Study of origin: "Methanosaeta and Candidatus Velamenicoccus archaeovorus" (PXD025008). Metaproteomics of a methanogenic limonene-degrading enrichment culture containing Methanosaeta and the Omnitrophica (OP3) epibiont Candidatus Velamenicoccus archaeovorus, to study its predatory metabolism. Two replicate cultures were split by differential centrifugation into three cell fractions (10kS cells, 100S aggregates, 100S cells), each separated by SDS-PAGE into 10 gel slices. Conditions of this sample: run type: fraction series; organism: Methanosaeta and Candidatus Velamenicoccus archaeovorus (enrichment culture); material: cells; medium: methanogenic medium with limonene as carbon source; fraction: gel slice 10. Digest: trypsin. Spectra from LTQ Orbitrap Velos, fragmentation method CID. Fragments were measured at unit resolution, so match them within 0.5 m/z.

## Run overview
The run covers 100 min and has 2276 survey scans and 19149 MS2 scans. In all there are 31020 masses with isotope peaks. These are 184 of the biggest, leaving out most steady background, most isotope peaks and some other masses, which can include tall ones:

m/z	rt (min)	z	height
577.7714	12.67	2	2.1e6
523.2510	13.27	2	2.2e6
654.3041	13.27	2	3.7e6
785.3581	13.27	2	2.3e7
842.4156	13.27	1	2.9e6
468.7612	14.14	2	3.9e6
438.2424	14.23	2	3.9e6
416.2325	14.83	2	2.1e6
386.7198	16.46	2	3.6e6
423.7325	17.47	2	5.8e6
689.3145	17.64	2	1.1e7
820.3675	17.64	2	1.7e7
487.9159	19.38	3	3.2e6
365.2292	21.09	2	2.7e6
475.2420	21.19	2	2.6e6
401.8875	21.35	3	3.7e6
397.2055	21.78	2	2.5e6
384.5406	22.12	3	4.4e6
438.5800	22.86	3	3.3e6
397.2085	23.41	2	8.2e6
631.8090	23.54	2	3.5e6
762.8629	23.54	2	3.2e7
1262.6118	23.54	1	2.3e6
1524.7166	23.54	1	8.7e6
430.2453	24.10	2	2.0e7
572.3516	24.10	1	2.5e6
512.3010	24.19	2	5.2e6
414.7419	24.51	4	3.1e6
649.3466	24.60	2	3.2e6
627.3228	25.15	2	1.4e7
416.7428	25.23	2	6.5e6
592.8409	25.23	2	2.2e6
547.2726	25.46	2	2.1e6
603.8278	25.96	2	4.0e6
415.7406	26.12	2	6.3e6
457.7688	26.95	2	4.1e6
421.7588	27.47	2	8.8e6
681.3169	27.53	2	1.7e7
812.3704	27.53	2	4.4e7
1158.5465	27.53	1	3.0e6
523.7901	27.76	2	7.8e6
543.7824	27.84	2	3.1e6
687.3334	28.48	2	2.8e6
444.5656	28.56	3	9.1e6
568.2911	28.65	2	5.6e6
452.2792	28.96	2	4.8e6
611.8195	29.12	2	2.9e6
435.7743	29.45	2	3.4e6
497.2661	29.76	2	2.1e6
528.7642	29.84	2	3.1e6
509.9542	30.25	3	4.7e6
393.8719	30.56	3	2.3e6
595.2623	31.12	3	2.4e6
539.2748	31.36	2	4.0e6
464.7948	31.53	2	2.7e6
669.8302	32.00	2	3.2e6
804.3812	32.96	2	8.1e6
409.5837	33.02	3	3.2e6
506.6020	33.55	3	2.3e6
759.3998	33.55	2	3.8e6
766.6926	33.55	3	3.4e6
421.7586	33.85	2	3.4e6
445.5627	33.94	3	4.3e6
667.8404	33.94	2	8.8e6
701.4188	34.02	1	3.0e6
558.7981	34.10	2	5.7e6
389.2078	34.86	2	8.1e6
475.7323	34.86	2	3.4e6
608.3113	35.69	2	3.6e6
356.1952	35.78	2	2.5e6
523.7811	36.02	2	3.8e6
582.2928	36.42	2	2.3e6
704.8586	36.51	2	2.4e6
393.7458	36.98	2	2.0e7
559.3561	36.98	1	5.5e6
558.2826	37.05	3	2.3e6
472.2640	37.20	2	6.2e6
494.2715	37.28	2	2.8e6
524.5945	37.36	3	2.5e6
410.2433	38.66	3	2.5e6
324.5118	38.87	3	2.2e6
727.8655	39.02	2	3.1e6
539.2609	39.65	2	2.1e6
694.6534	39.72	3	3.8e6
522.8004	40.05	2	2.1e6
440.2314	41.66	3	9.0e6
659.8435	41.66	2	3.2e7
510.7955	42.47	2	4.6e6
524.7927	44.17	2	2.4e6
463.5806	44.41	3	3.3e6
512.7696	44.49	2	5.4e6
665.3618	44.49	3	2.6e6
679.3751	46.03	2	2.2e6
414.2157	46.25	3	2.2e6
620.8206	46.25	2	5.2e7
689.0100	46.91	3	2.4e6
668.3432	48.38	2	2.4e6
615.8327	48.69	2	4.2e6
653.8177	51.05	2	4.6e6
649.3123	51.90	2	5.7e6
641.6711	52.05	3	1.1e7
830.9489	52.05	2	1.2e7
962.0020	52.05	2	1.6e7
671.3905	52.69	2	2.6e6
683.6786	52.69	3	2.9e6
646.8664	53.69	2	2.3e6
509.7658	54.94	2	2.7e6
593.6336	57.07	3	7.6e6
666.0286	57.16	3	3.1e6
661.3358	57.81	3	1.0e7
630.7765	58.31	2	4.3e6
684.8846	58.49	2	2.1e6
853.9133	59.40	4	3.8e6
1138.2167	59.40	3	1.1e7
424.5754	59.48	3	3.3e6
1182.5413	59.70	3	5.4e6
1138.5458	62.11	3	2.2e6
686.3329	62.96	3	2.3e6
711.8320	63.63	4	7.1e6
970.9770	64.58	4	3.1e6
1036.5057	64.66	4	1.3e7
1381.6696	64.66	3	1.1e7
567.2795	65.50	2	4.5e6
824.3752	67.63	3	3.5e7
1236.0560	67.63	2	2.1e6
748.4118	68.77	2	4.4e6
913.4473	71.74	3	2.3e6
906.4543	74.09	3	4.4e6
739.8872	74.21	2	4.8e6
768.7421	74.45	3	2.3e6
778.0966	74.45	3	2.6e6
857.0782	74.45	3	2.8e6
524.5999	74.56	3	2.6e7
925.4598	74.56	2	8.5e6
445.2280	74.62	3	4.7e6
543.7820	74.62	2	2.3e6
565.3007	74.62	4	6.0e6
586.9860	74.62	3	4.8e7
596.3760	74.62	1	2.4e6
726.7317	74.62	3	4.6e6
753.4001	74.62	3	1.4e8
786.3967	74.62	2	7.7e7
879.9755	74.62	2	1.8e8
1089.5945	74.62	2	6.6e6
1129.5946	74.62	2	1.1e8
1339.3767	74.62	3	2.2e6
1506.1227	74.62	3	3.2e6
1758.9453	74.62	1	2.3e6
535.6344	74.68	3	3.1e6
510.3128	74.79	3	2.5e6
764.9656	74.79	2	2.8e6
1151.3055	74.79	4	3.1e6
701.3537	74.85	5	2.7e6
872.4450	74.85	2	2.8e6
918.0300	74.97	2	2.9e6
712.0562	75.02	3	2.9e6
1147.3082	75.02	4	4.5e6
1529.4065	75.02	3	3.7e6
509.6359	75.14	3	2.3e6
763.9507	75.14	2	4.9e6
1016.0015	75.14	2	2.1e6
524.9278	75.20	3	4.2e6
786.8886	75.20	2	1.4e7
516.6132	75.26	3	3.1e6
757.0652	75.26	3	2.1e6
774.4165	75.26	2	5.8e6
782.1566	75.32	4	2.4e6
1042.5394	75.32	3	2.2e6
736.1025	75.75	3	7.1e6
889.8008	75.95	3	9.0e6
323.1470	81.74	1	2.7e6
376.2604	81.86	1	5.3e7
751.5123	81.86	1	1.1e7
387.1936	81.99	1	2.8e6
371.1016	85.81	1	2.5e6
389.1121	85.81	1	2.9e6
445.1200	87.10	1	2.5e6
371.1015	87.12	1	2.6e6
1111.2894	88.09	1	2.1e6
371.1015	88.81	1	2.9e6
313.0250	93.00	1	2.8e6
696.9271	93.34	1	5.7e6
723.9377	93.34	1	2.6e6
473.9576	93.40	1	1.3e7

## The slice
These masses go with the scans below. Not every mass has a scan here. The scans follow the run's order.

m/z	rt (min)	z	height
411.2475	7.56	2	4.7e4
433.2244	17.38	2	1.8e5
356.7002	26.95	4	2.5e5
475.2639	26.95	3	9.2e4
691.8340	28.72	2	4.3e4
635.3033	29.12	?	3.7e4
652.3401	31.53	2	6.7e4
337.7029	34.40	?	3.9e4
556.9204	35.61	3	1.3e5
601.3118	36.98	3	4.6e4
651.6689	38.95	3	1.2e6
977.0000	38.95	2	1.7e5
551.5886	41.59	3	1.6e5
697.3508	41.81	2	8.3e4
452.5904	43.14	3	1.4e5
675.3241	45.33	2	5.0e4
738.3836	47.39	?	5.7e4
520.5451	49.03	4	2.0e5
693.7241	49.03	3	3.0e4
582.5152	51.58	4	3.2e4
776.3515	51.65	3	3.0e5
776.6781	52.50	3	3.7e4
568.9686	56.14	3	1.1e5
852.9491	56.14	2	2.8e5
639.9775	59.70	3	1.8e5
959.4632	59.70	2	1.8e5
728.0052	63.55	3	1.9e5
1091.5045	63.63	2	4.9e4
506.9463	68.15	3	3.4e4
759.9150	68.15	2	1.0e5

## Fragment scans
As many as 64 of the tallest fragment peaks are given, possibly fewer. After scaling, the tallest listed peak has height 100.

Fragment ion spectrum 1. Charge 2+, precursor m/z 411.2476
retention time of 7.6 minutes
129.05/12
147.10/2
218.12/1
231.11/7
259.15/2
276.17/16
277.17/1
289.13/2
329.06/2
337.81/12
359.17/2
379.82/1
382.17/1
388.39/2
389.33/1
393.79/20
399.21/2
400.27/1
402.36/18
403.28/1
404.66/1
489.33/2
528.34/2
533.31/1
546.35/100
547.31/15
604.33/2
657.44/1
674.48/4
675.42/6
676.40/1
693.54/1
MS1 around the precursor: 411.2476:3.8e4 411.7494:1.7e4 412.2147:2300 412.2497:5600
Possible peptides:
* FKGTVAAK (secure)
Matched peaks:
y6 546.35
p-18^2+ 402.36
b2 276.17
y6 13C 547.31
y7^2+ 337.81
y1-18 129.05
b7 675.42
y7 674.48
y4 388.39
y6-18 528.34
b5 533.31
b7 13C 676.40

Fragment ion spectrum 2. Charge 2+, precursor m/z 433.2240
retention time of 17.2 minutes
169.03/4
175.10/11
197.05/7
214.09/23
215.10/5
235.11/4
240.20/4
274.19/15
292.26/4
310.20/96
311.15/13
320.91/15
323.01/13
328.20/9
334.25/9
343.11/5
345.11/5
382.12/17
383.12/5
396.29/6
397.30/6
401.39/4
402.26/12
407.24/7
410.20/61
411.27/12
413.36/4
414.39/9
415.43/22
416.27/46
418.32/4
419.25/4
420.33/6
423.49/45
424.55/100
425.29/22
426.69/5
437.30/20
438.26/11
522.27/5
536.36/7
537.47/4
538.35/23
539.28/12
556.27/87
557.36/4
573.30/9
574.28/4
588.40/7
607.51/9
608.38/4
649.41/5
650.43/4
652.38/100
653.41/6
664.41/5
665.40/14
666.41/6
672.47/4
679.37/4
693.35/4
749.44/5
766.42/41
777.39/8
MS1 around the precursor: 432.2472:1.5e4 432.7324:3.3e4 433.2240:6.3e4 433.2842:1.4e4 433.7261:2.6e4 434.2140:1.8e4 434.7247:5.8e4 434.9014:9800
Possible peptides:
* VNNLDYK (secure)
Matched peaks:
y5 652.38
p-18^2+ 424.55
y2 310.20
b5 556.27
y6 766.42
b2 214.09
y4 538.35
y3 425.29
b3 328.20
y3-18 407.24
b2-17 197.05
y5 13C 653.41
y6-17 749.44
y2-18 292.26
b5 13C 557.36

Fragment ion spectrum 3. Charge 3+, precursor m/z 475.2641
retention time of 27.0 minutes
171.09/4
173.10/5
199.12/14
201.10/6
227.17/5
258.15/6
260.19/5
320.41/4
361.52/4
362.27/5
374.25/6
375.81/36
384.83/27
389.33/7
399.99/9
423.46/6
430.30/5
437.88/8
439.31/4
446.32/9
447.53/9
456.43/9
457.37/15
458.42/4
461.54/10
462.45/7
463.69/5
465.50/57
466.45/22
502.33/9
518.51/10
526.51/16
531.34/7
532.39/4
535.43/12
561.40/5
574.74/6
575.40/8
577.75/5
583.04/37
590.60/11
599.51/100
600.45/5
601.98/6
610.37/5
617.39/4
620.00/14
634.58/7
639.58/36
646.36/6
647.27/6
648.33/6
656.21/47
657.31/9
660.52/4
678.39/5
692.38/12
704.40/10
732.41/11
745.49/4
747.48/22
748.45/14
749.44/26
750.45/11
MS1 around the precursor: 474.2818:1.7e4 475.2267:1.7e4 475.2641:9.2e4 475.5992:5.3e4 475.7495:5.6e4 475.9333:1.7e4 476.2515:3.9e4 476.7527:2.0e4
Possible peptides:
* LLKEGDEHLIEK (secure)
Matched peaks:
y10^2+ 599.51
y11^2+ or b6 656.21
y6-18^2+ 375.81
b11^2+ or y5 639.58
a2 199.12
y9^2+ 535.43
b9^2+ 518.51
y10^3+ 399.99
y4 502.33
y3 389.33
y2-18 258.15
b2 227.17

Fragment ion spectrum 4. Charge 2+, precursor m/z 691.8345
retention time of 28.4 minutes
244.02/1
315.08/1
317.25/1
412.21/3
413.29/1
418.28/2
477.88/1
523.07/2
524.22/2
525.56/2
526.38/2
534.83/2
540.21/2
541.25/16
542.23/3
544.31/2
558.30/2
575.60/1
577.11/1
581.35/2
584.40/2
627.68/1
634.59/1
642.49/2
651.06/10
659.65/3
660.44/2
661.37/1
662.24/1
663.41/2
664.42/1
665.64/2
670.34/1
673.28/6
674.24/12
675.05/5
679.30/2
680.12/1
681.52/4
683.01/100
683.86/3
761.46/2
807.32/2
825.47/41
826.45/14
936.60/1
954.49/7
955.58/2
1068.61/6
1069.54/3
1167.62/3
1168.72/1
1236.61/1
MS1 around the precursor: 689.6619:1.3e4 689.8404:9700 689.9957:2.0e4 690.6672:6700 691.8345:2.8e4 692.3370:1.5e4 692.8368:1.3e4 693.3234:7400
Possible peptides:
* QSVNEPM(+15.99)YTGLK (secure)
Matched peaks:
p-18^2+ 683.01
y7 825.47
b5-17 541.25
y7 13C 826.45
y8 954.49
y9 1068.61
y9 13C 1069.54
y10 1167.62
b4-17 412.21
b5-17 13C 542.23
y8 13C 955.58
b5-18 540.21
y4 418.28
b5 558.30
y5 581.35
y3 317.25
y10 13C 1168.72

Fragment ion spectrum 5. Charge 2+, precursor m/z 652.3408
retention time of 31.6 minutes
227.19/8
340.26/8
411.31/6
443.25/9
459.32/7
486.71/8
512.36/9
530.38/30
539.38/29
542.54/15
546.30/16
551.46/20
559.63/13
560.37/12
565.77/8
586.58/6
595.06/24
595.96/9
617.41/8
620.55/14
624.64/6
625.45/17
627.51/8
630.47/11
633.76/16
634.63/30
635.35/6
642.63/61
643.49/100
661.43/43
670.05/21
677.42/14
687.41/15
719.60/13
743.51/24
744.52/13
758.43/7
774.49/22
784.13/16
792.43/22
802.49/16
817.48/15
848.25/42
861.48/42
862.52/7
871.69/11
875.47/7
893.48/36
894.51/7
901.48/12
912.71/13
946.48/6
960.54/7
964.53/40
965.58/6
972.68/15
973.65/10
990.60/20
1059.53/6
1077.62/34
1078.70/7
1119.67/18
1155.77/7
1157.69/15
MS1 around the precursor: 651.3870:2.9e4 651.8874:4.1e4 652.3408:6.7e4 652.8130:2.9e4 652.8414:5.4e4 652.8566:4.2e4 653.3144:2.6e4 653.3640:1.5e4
Possible peptides:
* LAEESIDSGAAIK (secure)
Matched peaks:
y7 661.43
y9 861.48
b5 530.38
y8 774.49
y10 990.60
y11-18^2+ 551.46
y11 1119.67
b6-18 625.45
y6 546.30
b12 1157.69
a8 817.48
y11^2+ 560.37
b4 443.25
b5-18 512.36
y9 13C 862.52
b7 758.43
y5 459.32

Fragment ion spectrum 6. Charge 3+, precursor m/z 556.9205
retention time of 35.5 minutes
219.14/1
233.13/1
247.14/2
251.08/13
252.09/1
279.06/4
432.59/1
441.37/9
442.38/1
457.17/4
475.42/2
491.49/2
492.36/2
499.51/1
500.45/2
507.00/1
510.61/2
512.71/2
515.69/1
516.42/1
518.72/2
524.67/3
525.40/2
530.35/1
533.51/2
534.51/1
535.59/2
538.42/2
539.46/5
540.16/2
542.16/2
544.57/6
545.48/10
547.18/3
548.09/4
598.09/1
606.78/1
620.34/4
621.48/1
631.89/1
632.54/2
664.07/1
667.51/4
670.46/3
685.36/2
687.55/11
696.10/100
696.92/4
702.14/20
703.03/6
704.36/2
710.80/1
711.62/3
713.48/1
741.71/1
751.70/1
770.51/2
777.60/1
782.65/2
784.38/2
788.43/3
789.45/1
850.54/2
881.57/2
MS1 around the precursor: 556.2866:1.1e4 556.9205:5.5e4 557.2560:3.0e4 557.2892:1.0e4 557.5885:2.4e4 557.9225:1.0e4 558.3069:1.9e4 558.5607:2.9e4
Possible peptides:
* DYGAHPFPNNVM(+15.99)YK (secure)
Matched peaks:
y12^2+ 696.10
a2 251.08
y12-17^2+ 687.55
y7^2+ 441.37
y3 457.17
y11^2+ 667.51
b7 788.43
y5 670.46
y7 881.57
b9^2+ 500.45
b7 13C 789.45

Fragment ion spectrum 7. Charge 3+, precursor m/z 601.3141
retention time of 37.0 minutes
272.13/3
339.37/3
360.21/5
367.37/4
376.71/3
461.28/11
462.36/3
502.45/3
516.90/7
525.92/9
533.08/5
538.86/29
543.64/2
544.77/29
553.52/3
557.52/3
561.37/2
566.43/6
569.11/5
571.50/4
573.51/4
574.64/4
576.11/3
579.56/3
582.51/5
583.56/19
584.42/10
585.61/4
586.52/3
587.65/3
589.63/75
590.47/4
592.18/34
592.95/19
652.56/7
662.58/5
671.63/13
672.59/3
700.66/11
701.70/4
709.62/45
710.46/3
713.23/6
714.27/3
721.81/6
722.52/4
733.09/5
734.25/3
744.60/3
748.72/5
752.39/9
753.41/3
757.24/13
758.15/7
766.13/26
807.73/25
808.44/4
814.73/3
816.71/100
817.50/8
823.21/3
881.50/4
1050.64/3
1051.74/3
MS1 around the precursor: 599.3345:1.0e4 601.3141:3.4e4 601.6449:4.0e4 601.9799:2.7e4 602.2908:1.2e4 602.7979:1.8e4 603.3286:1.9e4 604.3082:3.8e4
Possible peptides: none found

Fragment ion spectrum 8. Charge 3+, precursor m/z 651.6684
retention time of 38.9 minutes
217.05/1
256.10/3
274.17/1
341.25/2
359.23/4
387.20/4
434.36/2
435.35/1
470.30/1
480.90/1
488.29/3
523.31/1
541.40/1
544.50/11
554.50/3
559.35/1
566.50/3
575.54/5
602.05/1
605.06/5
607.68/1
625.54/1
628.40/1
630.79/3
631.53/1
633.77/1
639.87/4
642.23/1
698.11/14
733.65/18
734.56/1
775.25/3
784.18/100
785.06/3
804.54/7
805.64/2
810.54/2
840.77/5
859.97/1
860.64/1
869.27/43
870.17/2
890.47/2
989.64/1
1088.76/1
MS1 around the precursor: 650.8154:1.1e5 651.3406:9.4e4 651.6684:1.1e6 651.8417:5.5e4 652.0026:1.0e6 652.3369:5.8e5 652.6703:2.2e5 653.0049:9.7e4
Possible peptides:
* DTGITASVTFRPTSTSPSK (secure)
Matched peaks:
y15^2+ 784.18
y17^2+ 869.27
y14^2+ 733.65
y13^2+ 698.11
y8 804.54
y11^2+ 605.06
y16^2+ 840.77
b11^2+ 575.54
a4 359.23
b4 387.20
b11-18^2+ 566.50
y10^2+ 554.50
b5 488.29
b3-18 256.10
y8 13C 805.64

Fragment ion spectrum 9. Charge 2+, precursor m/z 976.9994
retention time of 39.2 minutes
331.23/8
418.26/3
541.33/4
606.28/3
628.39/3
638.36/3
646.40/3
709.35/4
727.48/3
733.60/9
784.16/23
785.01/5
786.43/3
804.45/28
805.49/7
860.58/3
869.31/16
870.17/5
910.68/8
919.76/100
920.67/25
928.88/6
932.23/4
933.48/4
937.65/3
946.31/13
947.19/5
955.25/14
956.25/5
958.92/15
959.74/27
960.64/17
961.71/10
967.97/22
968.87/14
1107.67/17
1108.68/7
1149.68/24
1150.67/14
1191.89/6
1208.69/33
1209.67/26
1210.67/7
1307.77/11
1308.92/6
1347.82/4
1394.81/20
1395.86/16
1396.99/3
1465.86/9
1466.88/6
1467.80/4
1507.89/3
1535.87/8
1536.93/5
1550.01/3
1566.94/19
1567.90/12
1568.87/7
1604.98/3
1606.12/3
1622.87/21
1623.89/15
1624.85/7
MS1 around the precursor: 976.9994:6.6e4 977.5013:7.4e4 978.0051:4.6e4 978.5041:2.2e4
The same neutral mass as scan 8, at another charge and at about the same time. Recurring here: that scan's y8, y14^2+, y15^2+ and y17^2+.
Possible peptides:
* DTGITASVTFRPTSTSPSK (secure)
Matched peaks:
y18^2+ 919.76
y11 1208.69
y8 804.45
y11 13C 1209.67
b11 1149.68
y15^2+ 784.16
p-18^2+ 967.97
b16 1622.87
y13 1394.81
y15 1566.94
y10 1107.67
y17^2+ 869.31
y13 13C 1395.86
b16 13C 1623.89
b11 13C 1150.67
y15 13C 1567.90
y12 1307.77
y14 1465.86
y14^2+ 733.60
y18-18^2+ 910.68
y3 331.23
b15 1535.87
y8 13C 805.49
y10 13C 1108.68
y12 13C 1308.92
y14 13C 1466.88
b15 13C 1536.93
b6-18 541.33
b13 1347.82
y8-18 786.43
y4 418.26
y6 606.28
b7 646.40
b16-18 13C 1606.12
b8-18 727.48
b7-18 628.39
y15-17 1550.01
b16-18 1604.98
a15 1507.89

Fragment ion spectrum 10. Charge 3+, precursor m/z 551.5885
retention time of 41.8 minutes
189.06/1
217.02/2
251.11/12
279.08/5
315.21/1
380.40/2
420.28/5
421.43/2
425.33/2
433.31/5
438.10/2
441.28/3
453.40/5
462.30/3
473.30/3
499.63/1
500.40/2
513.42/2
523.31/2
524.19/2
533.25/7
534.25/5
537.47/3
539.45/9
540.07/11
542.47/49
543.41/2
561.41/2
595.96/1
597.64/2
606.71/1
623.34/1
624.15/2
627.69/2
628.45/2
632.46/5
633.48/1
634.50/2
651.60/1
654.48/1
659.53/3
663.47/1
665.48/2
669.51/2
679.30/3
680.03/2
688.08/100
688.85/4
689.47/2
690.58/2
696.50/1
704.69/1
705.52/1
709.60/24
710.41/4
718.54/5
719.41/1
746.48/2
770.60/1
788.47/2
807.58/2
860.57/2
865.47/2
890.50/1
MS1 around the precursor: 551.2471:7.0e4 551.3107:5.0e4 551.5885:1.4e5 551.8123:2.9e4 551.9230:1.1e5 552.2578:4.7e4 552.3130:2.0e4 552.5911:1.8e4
Against scan 6, this peptide measures about 16.00 Da lighter. Moved by the same mass, divided by the ion's charge: that scan's y3 to 441.28, y7 to 865.47, y7^2+ to 433.31, y11^2+ to 659.53, y12^2+ to 688.08.
Possible peptides:
* DYGAHPFPNNVMYK (probable)
Matched peaks:
y12^2+ 688.08
a2 251.11
y4 540.07
b2 279.08
y7^2+ 433.31
y11^2+ 659.53
y3 441.28
y7 865.47
y4-17 523.31

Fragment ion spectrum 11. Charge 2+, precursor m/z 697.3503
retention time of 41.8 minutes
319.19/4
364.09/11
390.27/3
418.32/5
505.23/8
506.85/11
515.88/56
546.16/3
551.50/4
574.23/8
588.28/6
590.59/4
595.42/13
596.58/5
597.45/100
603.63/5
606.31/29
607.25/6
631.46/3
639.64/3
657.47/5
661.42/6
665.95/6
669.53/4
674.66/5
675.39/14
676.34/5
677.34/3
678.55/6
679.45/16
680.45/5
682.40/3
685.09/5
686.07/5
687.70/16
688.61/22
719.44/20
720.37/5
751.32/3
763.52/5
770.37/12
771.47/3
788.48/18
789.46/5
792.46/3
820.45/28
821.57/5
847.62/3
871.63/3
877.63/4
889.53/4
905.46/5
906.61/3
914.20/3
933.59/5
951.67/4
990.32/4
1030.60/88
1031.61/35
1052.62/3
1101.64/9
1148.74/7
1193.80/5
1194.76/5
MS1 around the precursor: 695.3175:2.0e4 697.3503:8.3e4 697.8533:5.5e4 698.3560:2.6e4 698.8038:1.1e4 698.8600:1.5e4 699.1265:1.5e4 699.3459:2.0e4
Possible peptides:
* AEYPLTITDSAGR (secure)
Matched peaks:
y11^2+ 597.45
y10 1030.60
y10^2+ 515.88
y10 13C 1031.61
y6 606.31
y8 820.45
p-18^2+ 688.61
y7 719.44
b7 788.48
b6 675.39
b7-18 770.37
b3 364.09
y10-18^2+ 506.85
b5 574.23
y5 505.23
y6 13C 607.25
y6-18 588.28
y11 1193.80
y11 13C 1194.76
y8 13C 821.57
y7 13C 720.37
y9 933.59
b7 13C 789.46
b6 13C 676.34
b8 889.53
y4 390.27
b7-18 13C 771.47

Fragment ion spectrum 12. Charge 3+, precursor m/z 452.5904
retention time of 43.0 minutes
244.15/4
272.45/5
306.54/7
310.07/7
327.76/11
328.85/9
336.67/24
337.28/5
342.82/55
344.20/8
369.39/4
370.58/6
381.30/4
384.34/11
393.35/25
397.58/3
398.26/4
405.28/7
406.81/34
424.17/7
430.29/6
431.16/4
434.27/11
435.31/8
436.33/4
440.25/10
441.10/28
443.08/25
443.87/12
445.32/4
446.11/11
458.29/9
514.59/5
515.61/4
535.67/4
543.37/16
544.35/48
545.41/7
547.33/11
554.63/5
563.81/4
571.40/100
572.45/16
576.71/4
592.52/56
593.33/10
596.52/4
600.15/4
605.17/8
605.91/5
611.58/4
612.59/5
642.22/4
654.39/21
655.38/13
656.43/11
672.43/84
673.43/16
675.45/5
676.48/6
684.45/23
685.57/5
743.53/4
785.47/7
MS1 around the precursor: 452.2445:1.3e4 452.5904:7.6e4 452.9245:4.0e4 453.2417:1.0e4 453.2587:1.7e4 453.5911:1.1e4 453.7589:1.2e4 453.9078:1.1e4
Possible peptides:
* KTVEIIQSFYK (secure)
Matched peaks:
b5 571.40
y5 672.43
b6^2+ 342.82
y4 544.35
b7^2+ 406.81
y6^2+ 393.35
y5^2+ 336.67
b6 684.45
b5 13C 572.45
y5 13C 673.43
y3-17 or b4-18 440.25
b4 458.29
y4 13C 545.41
y6 785.47
b6 13C 685.57

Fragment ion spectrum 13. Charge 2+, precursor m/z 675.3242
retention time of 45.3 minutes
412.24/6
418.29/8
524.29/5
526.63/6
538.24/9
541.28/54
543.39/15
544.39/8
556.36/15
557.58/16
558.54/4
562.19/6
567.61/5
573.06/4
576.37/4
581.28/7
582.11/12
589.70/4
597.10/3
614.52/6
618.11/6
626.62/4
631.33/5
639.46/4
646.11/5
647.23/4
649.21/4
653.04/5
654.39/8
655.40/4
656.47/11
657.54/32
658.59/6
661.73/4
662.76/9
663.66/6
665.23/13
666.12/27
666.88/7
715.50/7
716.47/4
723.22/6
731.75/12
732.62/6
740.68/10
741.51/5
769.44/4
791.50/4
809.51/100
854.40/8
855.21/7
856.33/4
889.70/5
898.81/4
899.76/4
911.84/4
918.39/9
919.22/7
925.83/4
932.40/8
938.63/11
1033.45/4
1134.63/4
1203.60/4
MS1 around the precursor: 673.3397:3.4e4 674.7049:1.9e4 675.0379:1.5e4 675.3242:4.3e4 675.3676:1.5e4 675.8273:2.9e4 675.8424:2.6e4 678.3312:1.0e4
Possible peptides:
* (-17.03)-QSVNEPMYTGLK (secure)
Matched peaks:
y7 809.51
b5 541.28
p-18^2+ 666.12
y8 938.63
b8 932.40
y4 418.29
y5 581.28
b4 412.24
b5-17 524.29
y10-17 1134.63
b9 1033.45
b7 769.44
y10^2+ 576.37
y7-18 791.50
b11 1203.60

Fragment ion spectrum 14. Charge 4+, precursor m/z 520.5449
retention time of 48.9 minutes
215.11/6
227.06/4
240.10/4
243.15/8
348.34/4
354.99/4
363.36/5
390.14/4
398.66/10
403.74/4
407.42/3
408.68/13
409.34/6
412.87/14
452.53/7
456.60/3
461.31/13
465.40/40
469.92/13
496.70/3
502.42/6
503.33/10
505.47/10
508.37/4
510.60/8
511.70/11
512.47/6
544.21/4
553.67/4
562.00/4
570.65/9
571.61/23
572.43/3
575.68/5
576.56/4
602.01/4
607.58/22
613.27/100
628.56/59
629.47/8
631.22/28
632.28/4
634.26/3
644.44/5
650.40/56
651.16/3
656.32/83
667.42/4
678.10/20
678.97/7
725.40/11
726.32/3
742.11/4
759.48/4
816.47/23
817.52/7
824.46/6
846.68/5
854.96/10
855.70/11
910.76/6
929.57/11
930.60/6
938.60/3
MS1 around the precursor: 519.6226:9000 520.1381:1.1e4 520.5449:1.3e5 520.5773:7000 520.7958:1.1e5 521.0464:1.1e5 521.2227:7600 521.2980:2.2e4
Possible peptides:
* IEKPEQVNVILGQSHFIK (secure)
Matched peaks:
y16^3+ 613.27
y17^3+ 656.32
y11^2+ 628.56
y8^2+ 465.40
y5 631.22
y7 816.47
y10^2+ 571.61
y12^2+ 678.10
b7^2+ 412.87
b8^2+ 469.92
y7^2+ 408.68
y8 929.57
b6 725.40
y15^2+ 854.96
y15^3+ 570.65
b2 243.15
y7 13C 817.52
b7 824.46
a2 215.11
y8 13C 930.60
y5 13C 632.28
y13^2+ 742.11
y4 544.21
y6 759.48
b6 13C 726.32
y3 407.42
b8 938.60

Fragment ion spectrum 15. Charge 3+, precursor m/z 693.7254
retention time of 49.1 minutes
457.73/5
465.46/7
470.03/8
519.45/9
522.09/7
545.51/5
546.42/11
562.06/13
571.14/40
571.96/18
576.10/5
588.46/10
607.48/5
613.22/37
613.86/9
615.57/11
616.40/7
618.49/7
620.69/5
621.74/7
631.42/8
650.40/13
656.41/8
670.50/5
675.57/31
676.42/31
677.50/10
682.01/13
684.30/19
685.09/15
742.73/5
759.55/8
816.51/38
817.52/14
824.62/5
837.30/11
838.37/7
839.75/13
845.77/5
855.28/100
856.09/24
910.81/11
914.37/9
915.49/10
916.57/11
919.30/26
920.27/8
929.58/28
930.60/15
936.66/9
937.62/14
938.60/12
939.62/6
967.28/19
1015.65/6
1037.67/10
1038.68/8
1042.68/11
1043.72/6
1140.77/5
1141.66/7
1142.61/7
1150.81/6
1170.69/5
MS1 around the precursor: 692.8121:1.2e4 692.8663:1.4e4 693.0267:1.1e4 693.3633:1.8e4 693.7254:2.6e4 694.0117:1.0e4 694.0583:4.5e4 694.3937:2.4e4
Same neutral mass as scan 14, in a different charge state and at about the same time. The peaks in common include scan 14's y5, y6, y7, y8, y8^2+, y10^2+, y15^2+ and y16^3+.
Possible peptides:
* IEKPEQVNVILGQSHFIK (secure)
Matched peaks:
y15^2+ 855.28
y10^2+ 571.14
y7 816.51
y16^3+ 613.22
y8 929.58
y16^2+ 919.30
b17^2+ 967.28
y8 13C 930.60
y7 13C 817.52
y9 1042.68
b15^2+ 837.30
b9 1037.67
b9^2+ 519.45
y5 631.42
y6 759.55
b8^2+ 470.03
y10 1141.66
y9^2+ 522.09
y8^2+ 465.46
y9 13C 1043.72
b10 1150.81
b10^2+ 576.10
b7 824.62

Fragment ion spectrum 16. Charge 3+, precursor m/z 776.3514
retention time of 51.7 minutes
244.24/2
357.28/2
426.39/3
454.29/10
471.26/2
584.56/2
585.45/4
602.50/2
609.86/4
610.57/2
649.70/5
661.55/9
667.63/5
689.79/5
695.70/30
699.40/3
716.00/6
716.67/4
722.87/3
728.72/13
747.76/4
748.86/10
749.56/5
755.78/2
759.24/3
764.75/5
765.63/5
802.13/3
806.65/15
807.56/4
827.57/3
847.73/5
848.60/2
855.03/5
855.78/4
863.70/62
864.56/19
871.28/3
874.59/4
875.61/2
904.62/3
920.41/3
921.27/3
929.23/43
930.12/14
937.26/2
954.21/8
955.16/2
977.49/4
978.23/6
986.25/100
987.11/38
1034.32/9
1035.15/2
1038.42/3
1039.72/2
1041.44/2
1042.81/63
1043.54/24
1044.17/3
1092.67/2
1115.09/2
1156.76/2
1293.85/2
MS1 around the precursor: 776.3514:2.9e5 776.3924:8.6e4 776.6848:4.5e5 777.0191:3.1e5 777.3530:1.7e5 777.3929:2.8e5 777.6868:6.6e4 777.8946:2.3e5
Possible peptides:
* SGVLNMNDYDGNGYYFNAGKK (probable)
Matched peaks:
y17^2+ 986.25
y18^2+ 1042.81
y15^2+ 863.70
y16^2+ 929.23
y18^3+ 695.70
y14^2+ 806.65
y19^3+ 728.72
y13^2+ 748.86
b5-17 454.29
y18-17^2+ 1034.32
y11^2+ 609.86
y7 827.57
b7-17 699.40
b5 471.26
b3 244.24
b4 357.28

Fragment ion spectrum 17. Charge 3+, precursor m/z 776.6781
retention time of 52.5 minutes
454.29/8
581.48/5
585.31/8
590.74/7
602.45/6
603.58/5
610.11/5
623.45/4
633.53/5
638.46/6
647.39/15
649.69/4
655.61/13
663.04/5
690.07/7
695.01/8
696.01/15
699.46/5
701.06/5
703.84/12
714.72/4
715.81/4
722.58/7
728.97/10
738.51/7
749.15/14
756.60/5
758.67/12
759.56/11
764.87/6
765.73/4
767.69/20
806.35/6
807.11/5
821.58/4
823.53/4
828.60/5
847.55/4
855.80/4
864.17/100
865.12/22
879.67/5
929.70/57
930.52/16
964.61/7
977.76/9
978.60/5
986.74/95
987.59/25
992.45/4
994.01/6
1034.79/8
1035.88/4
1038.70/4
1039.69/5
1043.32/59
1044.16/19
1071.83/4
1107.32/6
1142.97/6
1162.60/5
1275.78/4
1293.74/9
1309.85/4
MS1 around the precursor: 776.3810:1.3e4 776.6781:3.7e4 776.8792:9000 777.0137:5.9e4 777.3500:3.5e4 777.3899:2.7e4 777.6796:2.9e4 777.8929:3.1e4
Possible peptides:
* SGVLNMNDYDGN(+0.98)GYYFNAGKK (uncertain)
* SGVLNMNDYDGNGYYFN(+0.98)AGKK (outside chance)
* SGVLNMN(+0.98)DYDGNGYYFNAGKK (outside chance)
Matched peaks (best match):
y15^2+ 864.17
y17^2+ 986.74
y18^2+ 1043.32
y16^2+ 929.70
y18^3+ 696.01
y6-17 647.39
y13^2+ 749.15
y19^3+ 728.97
y17-18^2+ or y17-17^2+ 977.76
b6-17 585.31
b5-17 454.29
y10 1162.60

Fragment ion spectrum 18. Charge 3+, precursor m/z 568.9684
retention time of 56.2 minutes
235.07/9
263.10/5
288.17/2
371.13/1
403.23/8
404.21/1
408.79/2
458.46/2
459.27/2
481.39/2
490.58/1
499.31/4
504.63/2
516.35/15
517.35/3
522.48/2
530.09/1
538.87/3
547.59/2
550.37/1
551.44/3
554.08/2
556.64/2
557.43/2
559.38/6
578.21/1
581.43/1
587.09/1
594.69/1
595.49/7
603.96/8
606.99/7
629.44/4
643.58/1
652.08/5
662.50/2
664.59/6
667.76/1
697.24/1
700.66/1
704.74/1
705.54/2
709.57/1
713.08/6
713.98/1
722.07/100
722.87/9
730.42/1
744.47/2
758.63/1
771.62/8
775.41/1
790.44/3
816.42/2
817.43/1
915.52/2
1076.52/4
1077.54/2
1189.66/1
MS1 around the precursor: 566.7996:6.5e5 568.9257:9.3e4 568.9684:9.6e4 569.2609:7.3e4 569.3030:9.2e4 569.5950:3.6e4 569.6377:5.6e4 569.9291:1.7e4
Possible peptides:
* VGITQYQGNDLIDLR (secure)
Matched peaks:
y4 516.35
y10^2+ 603.96
y3 403.23
b12^2+ 652.08
b10 1076.52
y5 629.44
y4 13C 517.35
b10^2+ 538.87
b7 790.44
b10 13C 1077.54
y6 744.47
y2 288.17
y8 915.52
y3 13C 404.21

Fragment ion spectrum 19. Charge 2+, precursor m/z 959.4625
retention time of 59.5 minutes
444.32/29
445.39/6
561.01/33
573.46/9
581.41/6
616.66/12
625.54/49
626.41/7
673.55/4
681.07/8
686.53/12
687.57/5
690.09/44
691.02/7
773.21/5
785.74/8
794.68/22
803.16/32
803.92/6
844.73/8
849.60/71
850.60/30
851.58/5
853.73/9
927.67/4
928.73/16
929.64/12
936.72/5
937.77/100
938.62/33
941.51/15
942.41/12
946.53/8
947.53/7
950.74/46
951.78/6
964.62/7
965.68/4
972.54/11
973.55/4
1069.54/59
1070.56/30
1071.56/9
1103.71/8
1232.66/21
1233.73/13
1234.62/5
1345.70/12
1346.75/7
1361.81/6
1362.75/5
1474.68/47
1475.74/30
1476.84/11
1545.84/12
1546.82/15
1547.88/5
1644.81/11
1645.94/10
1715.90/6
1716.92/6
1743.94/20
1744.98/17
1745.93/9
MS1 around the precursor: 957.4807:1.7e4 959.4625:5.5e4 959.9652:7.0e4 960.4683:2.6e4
Possible peptides:
* (-17.03)-QTTPEEERDYLEAVVR (secure)
Matched peaks:
y7 849.60
b9 1069.54
y10^2+ 625.54
b12 1474.68
p-18^2+ 950.74
y11^2+ 690.09
y9^2+ 561.01
y13^2+ 803.16
b9 13C 1070.56
b12 13C 1475.74
y7 13C 850.60
y4 444.32
b10 1232.66
b15 1743.94
b15 13C 1744.98
b10 13C 1233.73
y6 686.53
b11 1345.70
b13 1545.84
y10-18^2+ or b10^2+ 616.66
b14 1644.81
b14 13C 1645.94
y5 573.46
y14^2+ 853.73
y11-18^2+ 681.07
y9-17 1103.71
y8-18 946.53
y8 964.62
b11 13C 1346.75
y4 13C 445.39
y11-17 1361.81
a15 1715.90
y11-17 13C 1362.75
y6 13C 687.57
b11^2+ 673.55
y8 13C 965.68

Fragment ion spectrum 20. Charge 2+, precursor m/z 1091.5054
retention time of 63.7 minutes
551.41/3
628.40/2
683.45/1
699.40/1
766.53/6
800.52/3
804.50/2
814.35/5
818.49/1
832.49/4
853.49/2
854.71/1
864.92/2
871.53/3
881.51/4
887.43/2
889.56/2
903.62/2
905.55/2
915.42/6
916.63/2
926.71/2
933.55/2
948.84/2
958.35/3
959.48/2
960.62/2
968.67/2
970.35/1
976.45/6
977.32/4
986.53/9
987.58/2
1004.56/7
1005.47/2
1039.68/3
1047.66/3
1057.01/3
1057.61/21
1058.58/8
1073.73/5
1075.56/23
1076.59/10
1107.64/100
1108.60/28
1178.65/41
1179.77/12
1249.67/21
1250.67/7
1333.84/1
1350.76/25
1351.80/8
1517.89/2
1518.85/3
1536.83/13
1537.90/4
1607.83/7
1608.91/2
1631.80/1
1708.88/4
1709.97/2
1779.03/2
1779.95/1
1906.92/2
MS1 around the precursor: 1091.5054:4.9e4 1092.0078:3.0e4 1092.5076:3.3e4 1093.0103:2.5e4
Possible peptides:
* VMGWTAWTAAPEDSQFQTR (secure)
Matched peaks:
y9 1107.64
y10 1178.65
y9 13C 1108.60
y12 1350.76
b10 1075.56
y11 1249.67
b10-18 1057.61
y13 1536.83
y10 13C 1179.77
b10 13C 1076.59
b9-18 986.53
y12 13C 1351.80
y14 1607.83
y11 13C 1250.67
b9 1004.56
y6 766.53
b8-18 915.42
b7-18 814.35
y13 13C 1537.90
b7 832.49
y7 881.51
y15 1708.88
a10 1047.66
y4 551.41
y13-18 1518.85
y14 13C 1608.91
b9 13C 1005.47
b8 933.55
b16 1779.03
b6-18 628.40
y15 13C 1709.97
b17 1906.92
b15 1631.80
b16 13C 1779.95

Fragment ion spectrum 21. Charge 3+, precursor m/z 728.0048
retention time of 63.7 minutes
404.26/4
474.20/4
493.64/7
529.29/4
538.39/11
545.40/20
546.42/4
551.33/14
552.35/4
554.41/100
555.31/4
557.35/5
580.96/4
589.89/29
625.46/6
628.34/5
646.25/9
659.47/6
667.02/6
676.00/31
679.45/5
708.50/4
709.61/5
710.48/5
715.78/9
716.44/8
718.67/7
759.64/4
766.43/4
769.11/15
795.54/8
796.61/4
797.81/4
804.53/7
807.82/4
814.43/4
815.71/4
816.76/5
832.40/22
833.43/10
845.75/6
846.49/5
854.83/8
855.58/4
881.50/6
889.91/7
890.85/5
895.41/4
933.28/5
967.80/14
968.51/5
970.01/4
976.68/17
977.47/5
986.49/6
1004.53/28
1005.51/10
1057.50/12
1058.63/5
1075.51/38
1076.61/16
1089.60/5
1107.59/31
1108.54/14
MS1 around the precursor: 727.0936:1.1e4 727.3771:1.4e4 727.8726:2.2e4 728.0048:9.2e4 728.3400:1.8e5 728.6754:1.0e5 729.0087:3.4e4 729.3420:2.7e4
The same neutral mass as scan 20, at another charge and at about the same time. The peaks in common include that scan's b7, b9, b10, y4, y6, y7 and y9.
Possible peptides:
* VMGWTAWTAAPEDSQFQTR (secure)
Matched peaks:
y9^2+ 554.41
b10 1075.51
y9 1107.59
y12^2+ 676.00
y10^2+ 589.89
b9 1004.53
b7 832.40
y9-18^2+ 545.40
y17^2+ 976.68
b10 13C 1076.61
y13^2+ 769.11
y9 13C 1108.54
y4 551.33
b10-18 1057.50
b10^2+ 538.39
b9 13C 1005.51
b7 13C 833.43
b6 646.25
b16^2+ 889.91
y11^2+ 625.46
y7 881.50
b9-18 986.49
b10-18 13C 1058.63
y5 679.45
b6-18 628.34
y4 13C 552.35
b7-18 814.43
b4 474.20
y3 404.26
y6 766.43

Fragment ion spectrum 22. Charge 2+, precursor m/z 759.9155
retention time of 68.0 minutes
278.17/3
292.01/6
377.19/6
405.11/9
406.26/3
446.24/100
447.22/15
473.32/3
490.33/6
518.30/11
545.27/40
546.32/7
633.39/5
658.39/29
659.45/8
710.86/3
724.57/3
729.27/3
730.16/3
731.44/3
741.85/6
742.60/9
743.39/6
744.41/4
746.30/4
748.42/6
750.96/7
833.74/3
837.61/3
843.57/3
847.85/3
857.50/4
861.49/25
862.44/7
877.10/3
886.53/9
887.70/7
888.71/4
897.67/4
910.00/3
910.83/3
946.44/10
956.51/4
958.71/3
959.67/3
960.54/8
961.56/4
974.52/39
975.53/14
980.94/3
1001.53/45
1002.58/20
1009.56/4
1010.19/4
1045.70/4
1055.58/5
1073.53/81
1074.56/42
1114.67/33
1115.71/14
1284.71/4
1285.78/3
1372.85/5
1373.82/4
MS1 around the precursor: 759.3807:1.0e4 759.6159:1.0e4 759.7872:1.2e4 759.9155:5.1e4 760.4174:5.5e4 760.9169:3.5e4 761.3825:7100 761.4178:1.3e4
Possible peptides:
* AYGLIDEVIVPAMK (secure)
Matched peaks:
y4 446.24
b10 1073.53
y9 1001.53
b10 13C 1074.56
y5 545.27
b9 974.52
y10 1114.67
y6 658.39
b8 861.49
y9 13C 1002.58
y4 13C 447.22
b9 13C 975.53
y10 13C 1115.71
b5 518.30
a9 946.44
b4 405.11
y8 886.53
y6 13C 659.45
b8 13C 862.44
y5 13C 546.32
p-18^2+ 750.96
a5 490.33
a4 377.19
b3 292.01
b13 1372.85
b6 633.39
b10-18 1055.58
y12 1284.71
b13 13C 1373.82
b9-18 956.51
y2 278.17
y13^2+ 724.57
y12 13C 1285.78
b4 13C 406.26
b8-18 843.57

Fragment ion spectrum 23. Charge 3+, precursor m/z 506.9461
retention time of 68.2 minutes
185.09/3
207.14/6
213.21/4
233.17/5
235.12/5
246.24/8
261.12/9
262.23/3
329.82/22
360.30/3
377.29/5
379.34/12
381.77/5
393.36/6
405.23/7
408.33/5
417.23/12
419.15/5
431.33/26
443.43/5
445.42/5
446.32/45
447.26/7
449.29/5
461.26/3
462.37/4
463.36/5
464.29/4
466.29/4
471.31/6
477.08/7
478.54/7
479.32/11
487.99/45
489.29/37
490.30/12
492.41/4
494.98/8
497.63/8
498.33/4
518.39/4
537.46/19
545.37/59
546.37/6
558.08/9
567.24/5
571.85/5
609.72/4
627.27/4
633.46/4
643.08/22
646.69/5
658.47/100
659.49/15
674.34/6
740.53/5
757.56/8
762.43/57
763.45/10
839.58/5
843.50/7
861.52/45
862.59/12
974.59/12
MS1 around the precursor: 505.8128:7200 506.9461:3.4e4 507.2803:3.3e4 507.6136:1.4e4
The same neutral mass as scan 22, at another charge and at about the same time. The peaks in common include that scan's b4, b5, b6, b8, b9, y4, y5 and y6.
Possible peptides:
* AYGLIDEVIVPAMK (secure)
Matched peaks:
y6 658.47
y5 545.37
b7 762.43
y4 446.32
b8 861.52
b9^2+ 487.99
b8^2+ 431.33
y12^2+ 643.08
y6^2+ 329.82
b10^2+ 537.46
y6 13C 659.49
y7^2+ 379.34
b8 13C 862.59
b9 974.59
b7 13C 763.45
y2-17 261.12
y10^2+ 558.08
y7 757.56
y4 13C 447.26
b4 405.23
b8-18 843.50
y5 13C 546.37
a2 207.14
a4 377.29
b7^2+ 381.77
y7-17 740.53
b2 235.12
b6 633.46
b5 518.39

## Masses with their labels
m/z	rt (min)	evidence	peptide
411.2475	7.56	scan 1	FKGTVAAK
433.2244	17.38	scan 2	VNNLDYK
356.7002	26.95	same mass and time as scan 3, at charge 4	LLKEGDEHLIEK
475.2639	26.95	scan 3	LLKEGDEHLIEK
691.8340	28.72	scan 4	QSVNEPM(+15.99)YTGLK
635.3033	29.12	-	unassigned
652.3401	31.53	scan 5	LAEESIDSGAAIK
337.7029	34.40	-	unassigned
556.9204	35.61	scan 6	DYGAHPFPNNVM(+15.99)YK
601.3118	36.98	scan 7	unassigned
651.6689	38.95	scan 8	DTGITASVTFRPTSTSPSK
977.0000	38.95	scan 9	DTGITASVTFRPTSTSPSK
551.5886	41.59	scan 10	DYGAHPFPNNVMYK
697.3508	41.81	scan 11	AEYPLTITDSAGR
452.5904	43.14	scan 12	KTVEIIQSFYK
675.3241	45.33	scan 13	(-17.03)-QSVNEPMYTGLK
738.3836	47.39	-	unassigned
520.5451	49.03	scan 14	IEKPEQVNVILGQSHFIK
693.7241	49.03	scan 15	IEKPEQVNVILGQSHFIK
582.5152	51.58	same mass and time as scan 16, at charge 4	SGVLNMNDYDGNGYYFNAGKK
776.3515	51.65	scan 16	SGVLNMNDYDGNGYYFNAGKK
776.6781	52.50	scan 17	SGVLNMNDYDGN(+0.98)GYYFNAGKK (site uncertain)
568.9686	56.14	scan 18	VGITQYQGNDLIDLR
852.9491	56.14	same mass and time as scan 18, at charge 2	VGITQYQGNDLIDLR
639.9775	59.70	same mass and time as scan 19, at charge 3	(-17.03)-QTTPEEERDYLEAVVR
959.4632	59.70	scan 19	(-17.03)-QTTPEEERDYLEAVVR
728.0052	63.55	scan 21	VMGWTAWTAAPEDSQFQTR
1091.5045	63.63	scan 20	VMGWTAWTAAPEDSQFQTR
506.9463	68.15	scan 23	AYGLIDEVIVPAMK
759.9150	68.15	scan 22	AYGLIDEVIVPAMK